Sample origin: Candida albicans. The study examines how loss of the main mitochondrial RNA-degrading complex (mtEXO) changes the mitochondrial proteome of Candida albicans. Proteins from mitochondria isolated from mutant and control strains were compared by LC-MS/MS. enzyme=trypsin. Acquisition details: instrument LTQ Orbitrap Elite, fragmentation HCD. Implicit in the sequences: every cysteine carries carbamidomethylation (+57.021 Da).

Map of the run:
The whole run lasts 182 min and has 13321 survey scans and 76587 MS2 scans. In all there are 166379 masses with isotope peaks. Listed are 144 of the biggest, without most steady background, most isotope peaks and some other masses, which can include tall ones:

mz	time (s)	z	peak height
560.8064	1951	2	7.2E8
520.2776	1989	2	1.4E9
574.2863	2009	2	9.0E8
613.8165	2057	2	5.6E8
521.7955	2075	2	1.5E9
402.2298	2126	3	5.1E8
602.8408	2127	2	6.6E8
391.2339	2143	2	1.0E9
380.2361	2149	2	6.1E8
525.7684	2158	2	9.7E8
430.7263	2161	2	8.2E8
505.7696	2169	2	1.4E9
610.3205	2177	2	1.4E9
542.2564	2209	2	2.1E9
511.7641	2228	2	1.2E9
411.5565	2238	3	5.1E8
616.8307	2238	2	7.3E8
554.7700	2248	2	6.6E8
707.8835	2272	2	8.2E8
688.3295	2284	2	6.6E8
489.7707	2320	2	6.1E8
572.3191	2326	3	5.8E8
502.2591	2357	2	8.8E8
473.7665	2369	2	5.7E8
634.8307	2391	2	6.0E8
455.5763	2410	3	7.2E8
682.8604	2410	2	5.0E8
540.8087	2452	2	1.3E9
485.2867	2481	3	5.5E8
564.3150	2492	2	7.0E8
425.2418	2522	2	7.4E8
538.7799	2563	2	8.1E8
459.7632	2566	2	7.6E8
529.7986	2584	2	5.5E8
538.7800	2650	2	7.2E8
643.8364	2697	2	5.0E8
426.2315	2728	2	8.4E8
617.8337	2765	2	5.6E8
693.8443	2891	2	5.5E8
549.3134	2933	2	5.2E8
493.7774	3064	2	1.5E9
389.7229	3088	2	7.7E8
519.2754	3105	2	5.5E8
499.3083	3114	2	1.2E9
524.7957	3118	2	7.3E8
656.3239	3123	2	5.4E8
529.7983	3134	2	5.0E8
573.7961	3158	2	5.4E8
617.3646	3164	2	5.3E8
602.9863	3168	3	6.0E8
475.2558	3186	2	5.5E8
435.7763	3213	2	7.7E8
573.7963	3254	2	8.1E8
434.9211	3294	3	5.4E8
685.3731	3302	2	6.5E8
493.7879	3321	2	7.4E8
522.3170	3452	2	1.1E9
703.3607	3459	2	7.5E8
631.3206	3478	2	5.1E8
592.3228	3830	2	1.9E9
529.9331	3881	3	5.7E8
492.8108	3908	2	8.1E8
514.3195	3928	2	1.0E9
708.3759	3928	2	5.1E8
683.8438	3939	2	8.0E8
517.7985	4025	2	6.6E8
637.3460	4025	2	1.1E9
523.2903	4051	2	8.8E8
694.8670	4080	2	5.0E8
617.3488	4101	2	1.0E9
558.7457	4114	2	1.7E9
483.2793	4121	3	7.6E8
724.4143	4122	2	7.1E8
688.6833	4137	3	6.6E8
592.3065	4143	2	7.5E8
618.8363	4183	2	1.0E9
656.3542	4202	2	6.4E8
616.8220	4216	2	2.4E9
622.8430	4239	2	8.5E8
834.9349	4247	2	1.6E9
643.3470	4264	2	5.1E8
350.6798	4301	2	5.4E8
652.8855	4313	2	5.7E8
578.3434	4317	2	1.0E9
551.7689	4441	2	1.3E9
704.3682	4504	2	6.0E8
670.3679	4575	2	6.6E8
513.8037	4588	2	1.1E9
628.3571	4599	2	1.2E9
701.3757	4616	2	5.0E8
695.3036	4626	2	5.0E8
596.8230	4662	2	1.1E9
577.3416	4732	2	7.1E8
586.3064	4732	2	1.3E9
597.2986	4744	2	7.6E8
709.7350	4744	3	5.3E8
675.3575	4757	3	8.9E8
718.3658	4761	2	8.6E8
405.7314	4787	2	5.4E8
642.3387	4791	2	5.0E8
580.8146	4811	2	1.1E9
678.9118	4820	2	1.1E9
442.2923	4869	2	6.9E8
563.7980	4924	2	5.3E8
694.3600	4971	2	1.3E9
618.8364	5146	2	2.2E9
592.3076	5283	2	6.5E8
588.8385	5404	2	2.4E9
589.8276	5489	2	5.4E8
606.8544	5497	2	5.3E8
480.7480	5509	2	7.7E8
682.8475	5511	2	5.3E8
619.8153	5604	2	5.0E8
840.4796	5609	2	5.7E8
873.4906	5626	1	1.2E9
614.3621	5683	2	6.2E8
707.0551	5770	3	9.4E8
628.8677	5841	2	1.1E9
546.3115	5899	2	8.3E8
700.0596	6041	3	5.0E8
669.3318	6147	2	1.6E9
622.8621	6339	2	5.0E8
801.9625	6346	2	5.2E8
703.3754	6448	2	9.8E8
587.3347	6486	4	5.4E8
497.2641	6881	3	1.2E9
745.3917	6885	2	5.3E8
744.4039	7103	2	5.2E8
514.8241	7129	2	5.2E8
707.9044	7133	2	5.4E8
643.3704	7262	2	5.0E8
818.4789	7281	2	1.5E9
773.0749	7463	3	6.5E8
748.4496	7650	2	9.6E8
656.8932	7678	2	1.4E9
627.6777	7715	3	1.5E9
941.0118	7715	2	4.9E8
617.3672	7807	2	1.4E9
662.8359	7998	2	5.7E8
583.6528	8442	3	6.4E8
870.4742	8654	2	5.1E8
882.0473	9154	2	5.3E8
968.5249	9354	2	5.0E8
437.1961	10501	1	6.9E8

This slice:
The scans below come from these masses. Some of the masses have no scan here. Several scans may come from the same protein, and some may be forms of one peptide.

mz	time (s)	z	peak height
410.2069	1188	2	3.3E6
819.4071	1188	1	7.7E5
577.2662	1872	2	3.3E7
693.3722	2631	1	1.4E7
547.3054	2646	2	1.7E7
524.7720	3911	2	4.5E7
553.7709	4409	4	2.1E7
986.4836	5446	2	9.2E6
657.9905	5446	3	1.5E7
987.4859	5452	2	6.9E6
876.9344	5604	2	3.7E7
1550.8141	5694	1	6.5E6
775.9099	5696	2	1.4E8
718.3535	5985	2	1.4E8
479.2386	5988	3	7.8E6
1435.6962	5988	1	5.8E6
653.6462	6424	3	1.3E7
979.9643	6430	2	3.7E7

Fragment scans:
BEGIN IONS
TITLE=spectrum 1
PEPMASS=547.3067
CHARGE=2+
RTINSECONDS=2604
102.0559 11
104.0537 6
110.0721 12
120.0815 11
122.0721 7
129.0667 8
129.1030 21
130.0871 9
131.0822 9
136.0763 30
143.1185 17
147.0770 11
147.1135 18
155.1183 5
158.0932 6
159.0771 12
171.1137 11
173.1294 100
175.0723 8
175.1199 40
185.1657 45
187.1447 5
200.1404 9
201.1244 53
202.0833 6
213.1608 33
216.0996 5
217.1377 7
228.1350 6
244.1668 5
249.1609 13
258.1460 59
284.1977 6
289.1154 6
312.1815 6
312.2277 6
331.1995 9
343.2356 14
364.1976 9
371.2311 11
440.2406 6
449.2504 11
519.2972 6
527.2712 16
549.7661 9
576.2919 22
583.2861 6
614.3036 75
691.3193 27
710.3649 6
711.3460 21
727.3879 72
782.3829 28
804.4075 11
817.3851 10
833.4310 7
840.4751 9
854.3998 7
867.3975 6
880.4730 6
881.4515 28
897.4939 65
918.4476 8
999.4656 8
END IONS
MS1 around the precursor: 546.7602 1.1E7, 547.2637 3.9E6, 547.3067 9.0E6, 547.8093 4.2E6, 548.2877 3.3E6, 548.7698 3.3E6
Proposed peptides:
#1 VIVAGASAYSR	very high
What each peak is: 136.08 is Y immonium, 158.09 is y1-NH3, 175.12 is y1, 185.17 is a2, 213.16 is b2, 216.10 is GAS internal, 228.14 is VAG internal, 284.20 is IVA internal, 312.23 is b3, 583.29 is y5, 711.35 is y7, 782.38 is y8, 881.45 is y9
Probably co-isolated: SSNLDSWQR (2+, m/z 546.76): 175.07 is b2, 289.12 is b3, 576.29 is y4, 691.32 is y5, 804.41 is y6, 918.45 is y7

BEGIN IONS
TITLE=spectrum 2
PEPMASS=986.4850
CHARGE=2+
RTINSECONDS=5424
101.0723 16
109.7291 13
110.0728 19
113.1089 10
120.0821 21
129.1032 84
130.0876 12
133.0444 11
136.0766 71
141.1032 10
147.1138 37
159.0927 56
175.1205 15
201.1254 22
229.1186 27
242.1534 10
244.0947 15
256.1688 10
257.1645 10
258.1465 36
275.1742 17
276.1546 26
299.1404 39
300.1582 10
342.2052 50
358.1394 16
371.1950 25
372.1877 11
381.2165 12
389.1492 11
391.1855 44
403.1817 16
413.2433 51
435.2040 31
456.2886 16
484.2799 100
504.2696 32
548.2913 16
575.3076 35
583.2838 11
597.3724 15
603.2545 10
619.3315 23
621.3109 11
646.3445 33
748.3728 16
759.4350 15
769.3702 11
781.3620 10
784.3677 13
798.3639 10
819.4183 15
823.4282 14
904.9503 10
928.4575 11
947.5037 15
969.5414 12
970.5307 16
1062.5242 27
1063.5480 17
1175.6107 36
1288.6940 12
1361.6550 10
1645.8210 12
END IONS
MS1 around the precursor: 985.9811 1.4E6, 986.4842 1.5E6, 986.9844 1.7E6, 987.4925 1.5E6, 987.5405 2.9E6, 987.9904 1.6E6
Proposed peptides:
#1 YYGGNEIIDKAEALCQK	very high
What each peak is: 101.07 is Q immonium, 129.10 is y1-H2O, 130.09 is y1-NH3, 133.04 is C(cam) immonium, 136.08 is Y immonium, 147.11 is y1, 257.16 is y2-H2O, 258.15 is y2-NH3, 275.17 is y2, 299.14 is a2, 342.21 is IID internal, 358.14 is GGNE internal, 435.20 is y3, 548.29 is y4, 619.33 is y5, 748.37 is y6, 769.37 is b14++, 819.42 is y7, 823.43 is y15++, 904.95 is y16++, 947.50 is y8, 1062.52 is y9, 1175.61 is y10, 1288.69 is y11, 1645.82 is y15

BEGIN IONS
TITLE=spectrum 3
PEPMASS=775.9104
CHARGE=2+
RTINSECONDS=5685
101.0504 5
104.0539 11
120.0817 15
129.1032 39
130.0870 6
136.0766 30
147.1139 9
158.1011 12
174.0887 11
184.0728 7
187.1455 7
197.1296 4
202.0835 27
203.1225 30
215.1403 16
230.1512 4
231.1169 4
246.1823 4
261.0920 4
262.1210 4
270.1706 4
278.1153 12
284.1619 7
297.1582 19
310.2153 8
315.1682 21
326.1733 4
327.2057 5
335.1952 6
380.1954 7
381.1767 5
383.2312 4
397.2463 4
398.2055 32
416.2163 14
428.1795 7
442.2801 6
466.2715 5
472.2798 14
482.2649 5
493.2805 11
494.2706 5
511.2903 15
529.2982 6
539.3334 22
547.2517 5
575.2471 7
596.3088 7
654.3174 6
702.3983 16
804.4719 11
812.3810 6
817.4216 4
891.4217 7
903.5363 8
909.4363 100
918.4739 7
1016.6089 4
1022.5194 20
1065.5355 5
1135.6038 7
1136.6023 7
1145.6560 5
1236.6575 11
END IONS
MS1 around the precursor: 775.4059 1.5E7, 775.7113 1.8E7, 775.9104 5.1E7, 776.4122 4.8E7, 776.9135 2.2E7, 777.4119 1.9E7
Proposed peptides:
#1 NSITLIPSENFTSK	very high
What each peak is: 120.08 is F immonium, 129.10 is y1-H2O, 130.09 is y1-NH3, 147.11 is y1, 174.09 is a2, 184.07 is b2-H2O, 187.15 is IT-CO internal, 197.13 is IT-H2O internal, 202.08 is b2, 215.14 is IT internal, 262.12 is NF internal, 297.16 is b3-H2O, 315.17 is b3, 335.20 is y3, 398.21 is b4-H2O, 416.22 is b4, 428.18 is PSEN internal, 482.26 is y4, 511.29 is b5-H2O, 529.30 is b5, 575.25 is PSENF internal, 596.31 is y5, 812.38 is y7, 891.42 is y8-H2O, 909.44 is y8, 1022.52 is y9, 1135.60 is y10, 1136.60 is y10 M+1, 1236.66 is y11
Probably co-isolated: MVPTKPM(+15.99)CVEAFTDYPPLGR (3+, m/z 775.71): 231.12 is b2, 442.28 is y4, 539.33 is y5, 702.40 is y6, 817.42 is y7, 918.47 is y8

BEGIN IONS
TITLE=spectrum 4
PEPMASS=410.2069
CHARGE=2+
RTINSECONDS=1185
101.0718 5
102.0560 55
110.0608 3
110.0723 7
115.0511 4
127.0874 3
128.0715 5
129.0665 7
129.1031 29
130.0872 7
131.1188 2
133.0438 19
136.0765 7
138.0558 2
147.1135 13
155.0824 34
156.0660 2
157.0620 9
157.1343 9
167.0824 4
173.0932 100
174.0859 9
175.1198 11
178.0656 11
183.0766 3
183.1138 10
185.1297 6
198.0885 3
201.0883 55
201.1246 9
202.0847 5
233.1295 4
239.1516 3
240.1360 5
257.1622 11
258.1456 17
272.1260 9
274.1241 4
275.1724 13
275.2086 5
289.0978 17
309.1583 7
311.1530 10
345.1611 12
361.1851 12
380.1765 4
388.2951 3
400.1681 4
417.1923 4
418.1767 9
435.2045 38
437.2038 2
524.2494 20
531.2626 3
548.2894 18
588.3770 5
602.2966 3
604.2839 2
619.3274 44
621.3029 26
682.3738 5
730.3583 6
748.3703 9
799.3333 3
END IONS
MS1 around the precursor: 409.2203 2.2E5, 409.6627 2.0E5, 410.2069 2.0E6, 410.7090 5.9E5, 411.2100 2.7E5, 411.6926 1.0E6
Compared with scan 2, the neutral mass is about 1152.56 Da lighter. Recurring here: that scan's y1, y2, y3, y4, y5 and y6.
Proposed peptides:
#1 AEALCQK	very high
What each peak is: 101.07 is Q immonium, 102.06 is E immonium, 129.10 is y1-H2O, 130.09 is y1-NH3, 133.04 is C(cam) immonium, 147.11 is y1, 157.13 is AL-CO internal, 173.09 is a2, 183.08 is b2-H2O, 185.13 is AL internal, 201.09 is b2, 257.16 is y2-H2O, 258.15 is y2-NH3, 272.13 is b3, 274.12 is LC internal, 275.17 is y2, 289.10 is CQ internal, 345.16 is ALC internal, 417.19 is y3-H2O, 418.18 is y3-NH3, 435.20 is y3, 531.26 is y4-NH3, 548.29 is y4, 602.30 is y5-NH3, 619.33 is y5, 730.36 is y6-H2O, 748.37 is y6

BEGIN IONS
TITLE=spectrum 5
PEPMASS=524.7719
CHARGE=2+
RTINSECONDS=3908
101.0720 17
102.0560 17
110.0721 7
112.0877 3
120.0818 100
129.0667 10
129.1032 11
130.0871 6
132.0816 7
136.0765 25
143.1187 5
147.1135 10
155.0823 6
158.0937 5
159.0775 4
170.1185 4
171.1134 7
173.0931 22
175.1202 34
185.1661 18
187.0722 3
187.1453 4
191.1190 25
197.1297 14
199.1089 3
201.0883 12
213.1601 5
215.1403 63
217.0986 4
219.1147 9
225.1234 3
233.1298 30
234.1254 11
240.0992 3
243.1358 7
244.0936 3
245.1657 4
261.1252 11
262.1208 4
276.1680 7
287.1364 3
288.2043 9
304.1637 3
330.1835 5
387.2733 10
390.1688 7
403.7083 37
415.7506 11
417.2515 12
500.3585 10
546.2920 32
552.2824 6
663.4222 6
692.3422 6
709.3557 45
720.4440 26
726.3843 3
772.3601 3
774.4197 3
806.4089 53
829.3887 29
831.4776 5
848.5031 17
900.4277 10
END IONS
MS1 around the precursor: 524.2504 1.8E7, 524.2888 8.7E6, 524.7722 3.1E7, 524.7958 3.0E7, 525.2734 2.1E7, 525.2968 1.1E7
Proposed peptides:
#1 EIPYELER	very high
What each peak is: 102.06 is a1, 112.09 is R-NH3 immonium, 136.08 is Y immonium, 158.09 is y1-NH3, 175.12 is y1, 215.14 is a2, 225.12 is b2-H2O, 243.14 is b2, 287.14 is y2-NH3, 304.16 is y2, 390.17 is PYE internal, 403.71 is y6++, 417.25 is y3, 546.29 is y4, 709.36 is y5, 806.41 is y6
Probably co-isolated: AEQGYLVIR (2+, m/z 524.80): 201.09 is b2, 288.20 is y2, 387.27 is y3, 500.36 is y4, 663.42 is y5, 720.44 is y6, 848.50 is y7

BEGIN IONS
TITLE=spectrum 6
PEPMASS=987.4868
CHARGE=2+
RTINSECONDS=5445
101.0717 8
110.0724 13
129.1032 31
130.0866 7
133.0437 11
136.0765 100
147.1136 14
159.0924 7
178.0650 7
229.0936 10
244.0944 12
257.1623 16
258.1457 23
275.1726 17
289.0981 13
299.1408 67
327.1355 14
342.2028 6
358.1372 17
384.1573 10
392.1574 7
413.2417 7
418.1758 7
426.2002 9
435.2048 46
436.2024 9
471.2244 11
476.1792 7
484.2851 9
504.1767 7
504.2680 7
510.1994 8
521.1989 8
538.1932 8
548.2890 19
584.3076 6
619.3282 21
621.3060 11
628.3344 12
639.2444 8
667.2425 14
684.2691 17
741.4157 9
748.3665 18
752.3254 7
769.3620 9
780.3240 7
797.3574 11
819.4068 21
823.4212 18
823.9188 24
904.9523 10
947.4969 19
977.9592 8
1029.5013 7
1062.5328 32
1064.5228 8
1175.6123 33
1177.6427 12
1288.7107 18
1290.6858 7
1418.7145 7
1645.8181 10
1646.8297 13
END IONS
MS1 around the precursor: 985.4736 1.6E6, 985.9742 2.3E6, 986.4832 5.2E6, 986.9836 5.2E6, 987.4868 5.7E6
Proposed peptides:
#1 YYGGNEIIDKAEALCQK with an M+2 precursor	very high
What each peak is: 101.07 is Q immonium, 129.10 is y1-H2O, 130.09 is y1-NH3, 133.04 is C(cam) immonium, 136.08 is Y immonium, 147.11 is y1, 229.09 is GGN internal, 244.09 is NE internal, 257.16 is y2-H2O, 258.15 is y2-NH3, 275.17 is y2, 289.10 is CQ internal, 299.14 is a2, 327.14 is b2, 342.20 is IID internal, 358.14 is GGNE internal, 384.16 is b3, 392.16 is YGGN internal, 418.18 is y3-NH3, 435.20 is y3, 538.19 is b5-NH3, 548.29 is y4, 619.33 is y5, 667.24 is b6-NH3, 684.27 is b6, 748.37 is y6, 780.32 is b7-NH3, 797.36 is b7, 819.41 is y7, 823.42 is y15++, 823.92 is y15++ M+1, 904.95 is y16++, 947.50 is y8, 977.96 is precursor-NH3++, 1062.53 is y9, 1175.61 is y10, 1288.71 is y11, 1645.82 is y15, 1646.83 is y15 M+1

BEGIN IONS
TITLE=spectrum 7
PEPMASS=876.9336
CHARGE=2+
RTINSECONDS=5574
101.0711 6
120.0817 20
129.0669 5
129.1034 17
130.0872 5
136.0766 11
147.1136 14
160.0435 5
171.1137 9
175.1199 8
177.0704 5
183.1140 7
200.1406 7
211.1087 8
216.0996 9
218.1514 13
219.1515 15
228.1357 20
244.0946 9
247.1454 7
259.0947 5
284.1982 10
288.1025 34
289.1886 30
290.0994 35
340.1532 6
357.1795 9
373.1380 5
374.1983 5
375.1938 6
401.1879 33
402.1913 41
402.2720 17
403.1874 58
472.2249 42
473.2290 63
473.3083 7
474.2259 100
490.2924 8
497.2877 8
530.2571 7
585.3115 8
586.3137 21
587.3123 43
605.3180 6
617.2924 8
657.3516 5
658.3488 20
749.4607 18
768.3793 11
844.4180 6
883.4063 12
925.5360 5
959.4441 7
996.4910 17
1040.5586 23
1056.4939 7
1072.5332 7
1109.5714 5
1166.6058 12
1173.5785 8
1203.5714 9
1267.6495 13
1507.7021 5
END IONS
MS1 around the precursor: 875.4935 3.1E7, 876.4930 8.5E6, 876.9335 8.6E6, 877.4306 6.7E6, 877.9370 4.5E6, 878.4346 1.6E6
Proposed peptides:
#1 LNEETGIIDYDTLEK	very high
What each peak is: 129.10 is y1-H2O, 130.09 is y1-NH3, 136.08 is Y immonium, 147.11 is y1, 200.14 is a2, 211.11 is b2-NH3, 228.14 is b2, 284.20 is GII internal, 340.15 is b3-NH3, 357.18 is b3, 373.14 is NEE internal, 490.29 is y4, 587.31 is y5-H2O, 605.32 is y5, 768.38 is y6, 883.41 is y7, 996.49 is y8, 1109.57 is y9, 1166.61 is y10, 1267.65 is y11, 1507.70 is y13-H2O
Probably co-isolated: FVGNYTLDNLSPEER (2+, m/z 877.43): 175.12 is y1, 247.15 is b2, 530.26 is y4, 617.29 is y5, 844.42 is y7, 959.44 is y8, 1072.53 is y9, 1173.58 is y10

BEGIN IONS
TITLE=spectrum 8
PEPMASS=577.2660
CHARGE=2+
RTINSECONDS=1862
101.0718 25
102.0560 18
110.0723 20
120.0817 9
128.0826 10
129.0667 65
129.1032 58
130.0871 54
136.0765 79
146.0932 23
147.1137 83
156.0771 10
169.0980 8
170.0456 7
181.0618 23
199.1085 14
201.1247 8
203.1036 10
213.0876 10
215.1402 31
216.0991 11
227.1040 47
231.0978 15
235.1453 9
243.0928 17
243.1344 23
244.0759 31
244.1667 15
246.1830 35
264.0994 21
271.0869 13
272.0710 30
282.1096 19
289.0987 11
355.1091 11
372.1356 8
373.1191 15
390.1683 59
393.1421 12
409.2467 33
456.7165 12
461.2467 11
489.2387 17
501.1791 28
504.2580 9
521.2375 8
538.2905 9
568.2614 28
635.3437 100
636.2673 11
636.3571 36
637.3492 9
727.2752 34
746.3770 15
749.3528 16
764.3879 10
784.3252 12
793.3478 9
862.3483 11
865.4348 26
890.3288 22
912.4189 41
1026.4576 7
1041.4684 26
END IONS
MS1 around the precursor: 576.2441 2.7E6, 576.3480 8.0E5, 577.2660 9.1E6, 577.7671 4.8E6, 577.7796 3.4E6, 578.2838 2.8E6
Proposed peptides:
#1 QCTEPEYVK	very high
What each peak is: 101.07 is a1, 102.06 is E immonium, 129.10 is y1-H2O, 130.09 is y1-NH3, 136.08 is Y immonium, 147.11 is y1, 199.11 is EP-CO internal, 203.10 is TE-CO internal, 213.09 is TE-H2O internal, 227.10 is EP internal, 231.10 is TE internal, 246.18 is y2, 271.09 is b2-H2O, 272.07 is b2-NH3, 289.10 is b2, 372.14 is b3-H2O, 373.12 is b3-NH3, 390.17 is PEY internal, 409.25 is y3, 489.24 is PEYV internal, 501.18 is b4-H2O, 538.29 is y4, 568.26 is precursor-H2O++, 635.34 is y5, 727.28 is b6-H2O, 746.38 is y6-H2O, 764.39 is y6, 865.43 is y7

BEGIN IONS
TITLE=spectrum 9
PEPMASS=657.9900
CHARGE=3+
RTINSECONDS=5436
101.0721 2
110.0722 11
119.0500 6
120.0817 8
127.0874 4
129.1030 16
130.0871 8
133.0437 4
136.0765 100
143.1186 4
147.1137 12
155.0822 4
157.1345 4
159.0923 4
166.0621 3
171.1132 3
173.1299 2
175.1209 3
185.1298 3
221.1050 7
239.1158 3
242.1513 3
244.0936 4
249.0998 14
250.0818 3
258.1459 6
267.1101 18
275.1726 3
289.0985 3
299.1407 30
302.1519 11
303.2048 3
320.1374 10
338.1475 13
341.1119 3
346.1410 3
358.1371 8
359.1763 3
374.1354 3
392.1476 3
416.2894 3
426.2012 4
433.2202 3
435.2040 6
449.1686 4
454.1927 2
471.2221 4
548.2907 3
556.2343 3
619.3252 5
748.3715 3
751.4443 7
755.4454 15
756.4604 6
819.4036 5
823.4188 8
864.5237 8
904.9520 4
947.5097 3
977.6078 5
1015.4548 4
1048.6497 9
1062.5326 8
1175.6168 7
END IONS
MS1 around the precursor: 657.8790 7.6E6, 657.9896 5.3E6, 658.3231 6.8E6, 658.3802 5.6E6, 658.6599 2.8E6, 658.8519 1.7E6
Same neutral mass as scan 2, in a different charge state and at about the same time. Shared peaks include scan 2's y5, y6, y7, y8, y9, y10, y15++ and y16++.
Proposed peptides:
#1 YYGGNEIIDKAEALCQK	very high
What each peak is: 101.07 is Q immonium, 129.10 is y1-H2O, 130.09 is y1-NH3, 133.04 is C(cam) immonium, 136.08 is Y immonium, 147.11 is y1, 157.13 is AL-CO internal, 185.13 is AL internal, 244.09 is NE internal, 258.15 is y2-NH3, 275.17 is y2, 289.10 is CQ internal, 299.14 is a2, 358.14 is GGNE internal, 435.20 is y3, 548.29 is y4, 619.33 is y5, 748.37 is y6, 819.40 is y7, 823.42 is y15++, 904.95 is y16++, 947.51 is y8, 1062.53 is y9, 1175.62 is y10
Probably co-isolated: EHALLAYTLGVK (2+, m/z 657.88): 267.11 is b2, 303.20 is y3, 338.15 is b3, 416.29 is y4, 751.44 is y7, 864.52 is y8, 977.61 is y9, 1048.65 is y10

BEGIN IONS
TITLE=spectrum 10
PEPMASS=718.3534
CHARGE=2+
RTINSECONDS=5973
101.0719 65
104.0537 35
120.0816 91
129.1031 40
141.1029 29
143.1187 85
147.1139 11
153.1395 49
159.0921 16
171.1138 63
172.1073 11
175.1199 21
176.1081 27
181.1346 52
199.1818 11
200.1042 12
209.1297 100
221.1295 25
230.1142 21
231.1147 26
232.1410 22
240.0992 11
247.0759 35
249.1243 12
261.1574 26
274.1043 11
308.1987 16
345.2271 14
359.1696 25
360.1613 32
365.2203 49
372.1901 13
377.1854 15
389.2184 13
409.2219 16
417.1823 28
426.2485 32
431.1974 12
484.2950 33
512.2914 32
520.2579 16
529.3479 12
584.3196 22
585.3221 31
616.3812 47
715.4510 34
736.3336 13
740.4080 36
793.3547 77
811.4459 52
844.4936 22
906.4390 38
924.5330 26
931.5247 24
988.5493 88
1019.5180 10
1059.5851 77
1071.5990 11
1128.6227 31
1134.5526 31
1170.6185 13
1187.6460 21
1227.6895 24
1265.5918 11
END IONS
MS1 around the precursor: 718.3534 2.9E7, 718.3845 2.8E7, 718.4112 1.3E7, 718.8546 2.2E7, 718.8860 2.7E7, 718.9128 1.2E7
Proposed peptides:
#1 AVMDLLGSEMQNK	very high
What each peak is: 101.07 is Q immonium, 104.05 is M immonium, 129.10 is y1-H2O, 143.12 is a2, 147.11 is y1, 171.11 is b2, 261.16 is y2, 274.10 is GSE internal, 360.16 is y6-NH3++, 372.19 is y3-NH3, 389.22 is y3, 417.18 is b4, 520.26 is y4, 736.33 is y6, 793.35 is y7, 906.44 is y8, 1019.52 is y9, 1134.55 is y10, 1265.59 is y11

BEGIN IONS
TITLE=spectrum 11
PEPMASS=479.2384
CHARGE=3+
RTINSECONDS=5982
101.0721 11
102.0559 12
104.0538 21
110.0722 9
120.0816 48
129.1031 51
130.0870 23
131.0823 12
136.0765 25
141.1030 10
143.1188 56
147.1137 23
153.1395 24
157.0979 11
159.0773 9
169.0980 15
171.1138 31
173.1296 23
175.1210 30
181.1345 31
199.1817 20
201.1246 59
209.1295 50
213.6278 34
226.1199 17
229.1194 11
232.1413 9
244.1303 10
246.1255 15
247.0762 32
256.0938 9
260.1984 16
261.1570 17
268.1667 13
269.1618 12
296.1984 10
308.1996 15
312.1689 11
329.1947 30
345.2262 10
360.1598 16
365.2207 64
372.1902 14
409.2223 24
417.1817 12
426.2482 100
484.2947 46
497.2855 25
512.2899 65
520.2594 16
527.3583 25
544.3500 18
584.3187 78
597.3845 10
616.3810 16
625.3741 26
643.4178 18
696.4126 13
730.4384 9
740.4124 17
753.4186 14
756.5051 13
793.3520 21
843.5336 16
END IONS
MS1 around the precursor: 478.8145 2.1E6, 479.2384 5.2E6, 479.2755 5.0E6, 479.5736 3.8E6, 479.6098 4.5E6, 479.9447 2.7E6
The same neutral mass as scan 10, at another charge and at about the same time. Shared peaks include that scan's b2, b4, y1, y2, y4 and y7.
Proposed peptides:
#1 AVMDLLGSEMQNK	very high
What each peak is: 101.07 is Q immonium, 102.06 is E immonium, 104.05 is M immonium, 129.10 is y1-H2O, 130.09 is y1-NH3, 131.08 is y2++, 143.12 is a2, 147.11 is y1, 171.11 is b2, 244.13 is y2-NH3, 261.16 is y2, 360.16 is y6-NH3++, 372.19 is y3-NH3, 417.18 is b4, 520.26 is y4, 793.35 is y7

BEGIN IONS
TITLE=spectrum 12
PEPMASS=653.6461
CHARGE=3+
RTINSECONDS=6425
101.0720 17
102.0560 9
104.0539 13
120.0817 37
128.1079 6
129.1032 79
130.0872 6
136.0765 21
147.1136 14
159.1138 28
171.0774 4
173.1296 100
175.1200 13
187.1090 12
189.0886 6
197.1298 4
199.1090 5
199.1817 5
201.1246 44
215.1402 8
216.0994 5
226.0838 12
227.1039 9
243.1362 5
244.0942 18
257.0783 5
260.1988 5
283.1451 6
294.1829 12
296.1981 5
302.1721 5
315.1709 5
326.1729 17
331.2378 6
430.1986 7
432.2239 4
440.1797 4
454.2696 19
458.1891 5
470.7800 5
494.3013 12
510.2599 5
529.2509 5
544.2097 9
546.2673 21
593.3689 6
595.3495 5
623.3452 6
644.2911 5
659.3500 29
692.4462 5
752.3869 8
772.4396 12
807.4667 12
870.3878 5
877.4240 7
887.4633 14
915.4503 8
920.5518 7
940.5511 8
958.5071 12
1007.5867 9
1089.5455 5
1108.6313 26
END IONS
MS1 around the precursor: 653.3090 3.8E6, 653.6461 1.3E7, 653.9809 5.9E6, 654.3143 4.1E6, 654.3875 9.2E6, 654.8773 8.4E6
Proposed peptides:
#1 SVQDVDPEMADILNQER	very high
What each peak is: 101.07 is Q immonium, 102.06 is E immonium, 104.05 is M immonium, 159.11 is a2, 175.12 is y1, 187.11 is b2, 315.17 is b3, 430.20 is b4, 432.22 is y3, 458.19 is QDVD internal, 529.25 is y4-NH3, 544.21 is PEMAD internal, 546.27 is y4, 644.29 is b6, 659.35 is y5, 772.44 is y6, 870.39 is b8, 887.46 is y7, 958.51 is y8, 1089.55 is y9
Probably co-isolated: ENFYELTDFK (2+, m/z 653.31): 147.11 is y1, 244.09 is b2, 294.18 is y2, 510.26 is y4, 623.35 is y5, 752.39 is y6, 915.45 is y7

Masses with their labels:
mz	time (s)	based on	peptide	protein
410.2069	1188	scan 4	AEALCQK	SHM1
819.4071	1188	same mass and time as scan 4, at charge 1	AEALCQK	SHM1
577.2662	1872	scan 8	QCTEPEYVK	SHM1
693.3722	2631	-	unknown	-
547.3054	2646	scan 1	VIVAGASAYSR	SHM1
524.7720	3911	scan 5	EIPYELER	SHM1
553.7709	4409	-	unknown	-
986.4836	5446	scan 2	YYGGNEIIDKAEALCQK	SHM1
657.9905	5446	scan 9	YYGGNEIIDKAEALCQK	SHM1
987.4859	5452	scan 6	YYGGNEIIDKAEALCQK with an M+2 precursor	SHM1
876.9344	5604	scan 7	LNEETGIIDYDTLEK	SHM1
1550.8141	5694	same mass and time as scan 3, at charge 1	NSITLIPSENFTSK	SHM1
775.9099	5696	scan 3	NSITLIPSENFTSK	SHM1
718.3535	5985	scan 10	AVMDLLGSEMQNK	SHM1
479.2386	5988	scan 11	AVMDLLGSEMQNK	SHM1
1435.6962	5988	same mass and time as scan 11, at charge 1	AVMDLLGSEMQNK	SHM1
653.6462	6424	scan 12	SVQDVDPEMADILNQER	SHM1
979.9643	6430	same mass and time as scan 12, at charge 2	SVQDVDPEMADILNQER	SHM1

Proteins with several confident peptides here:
- Scans 1, 2, 3, 4, 5, 6, 7, 8, 9, 10, 11 and 12: 9 peptides of Serine hydroxymethyltransferase, mitochondrial (SHM1, O13425). These scans cover residues 38-54, 59-85, 95-111, 187-201, 210-220, 295-302 and 330-338 of its 493 residues.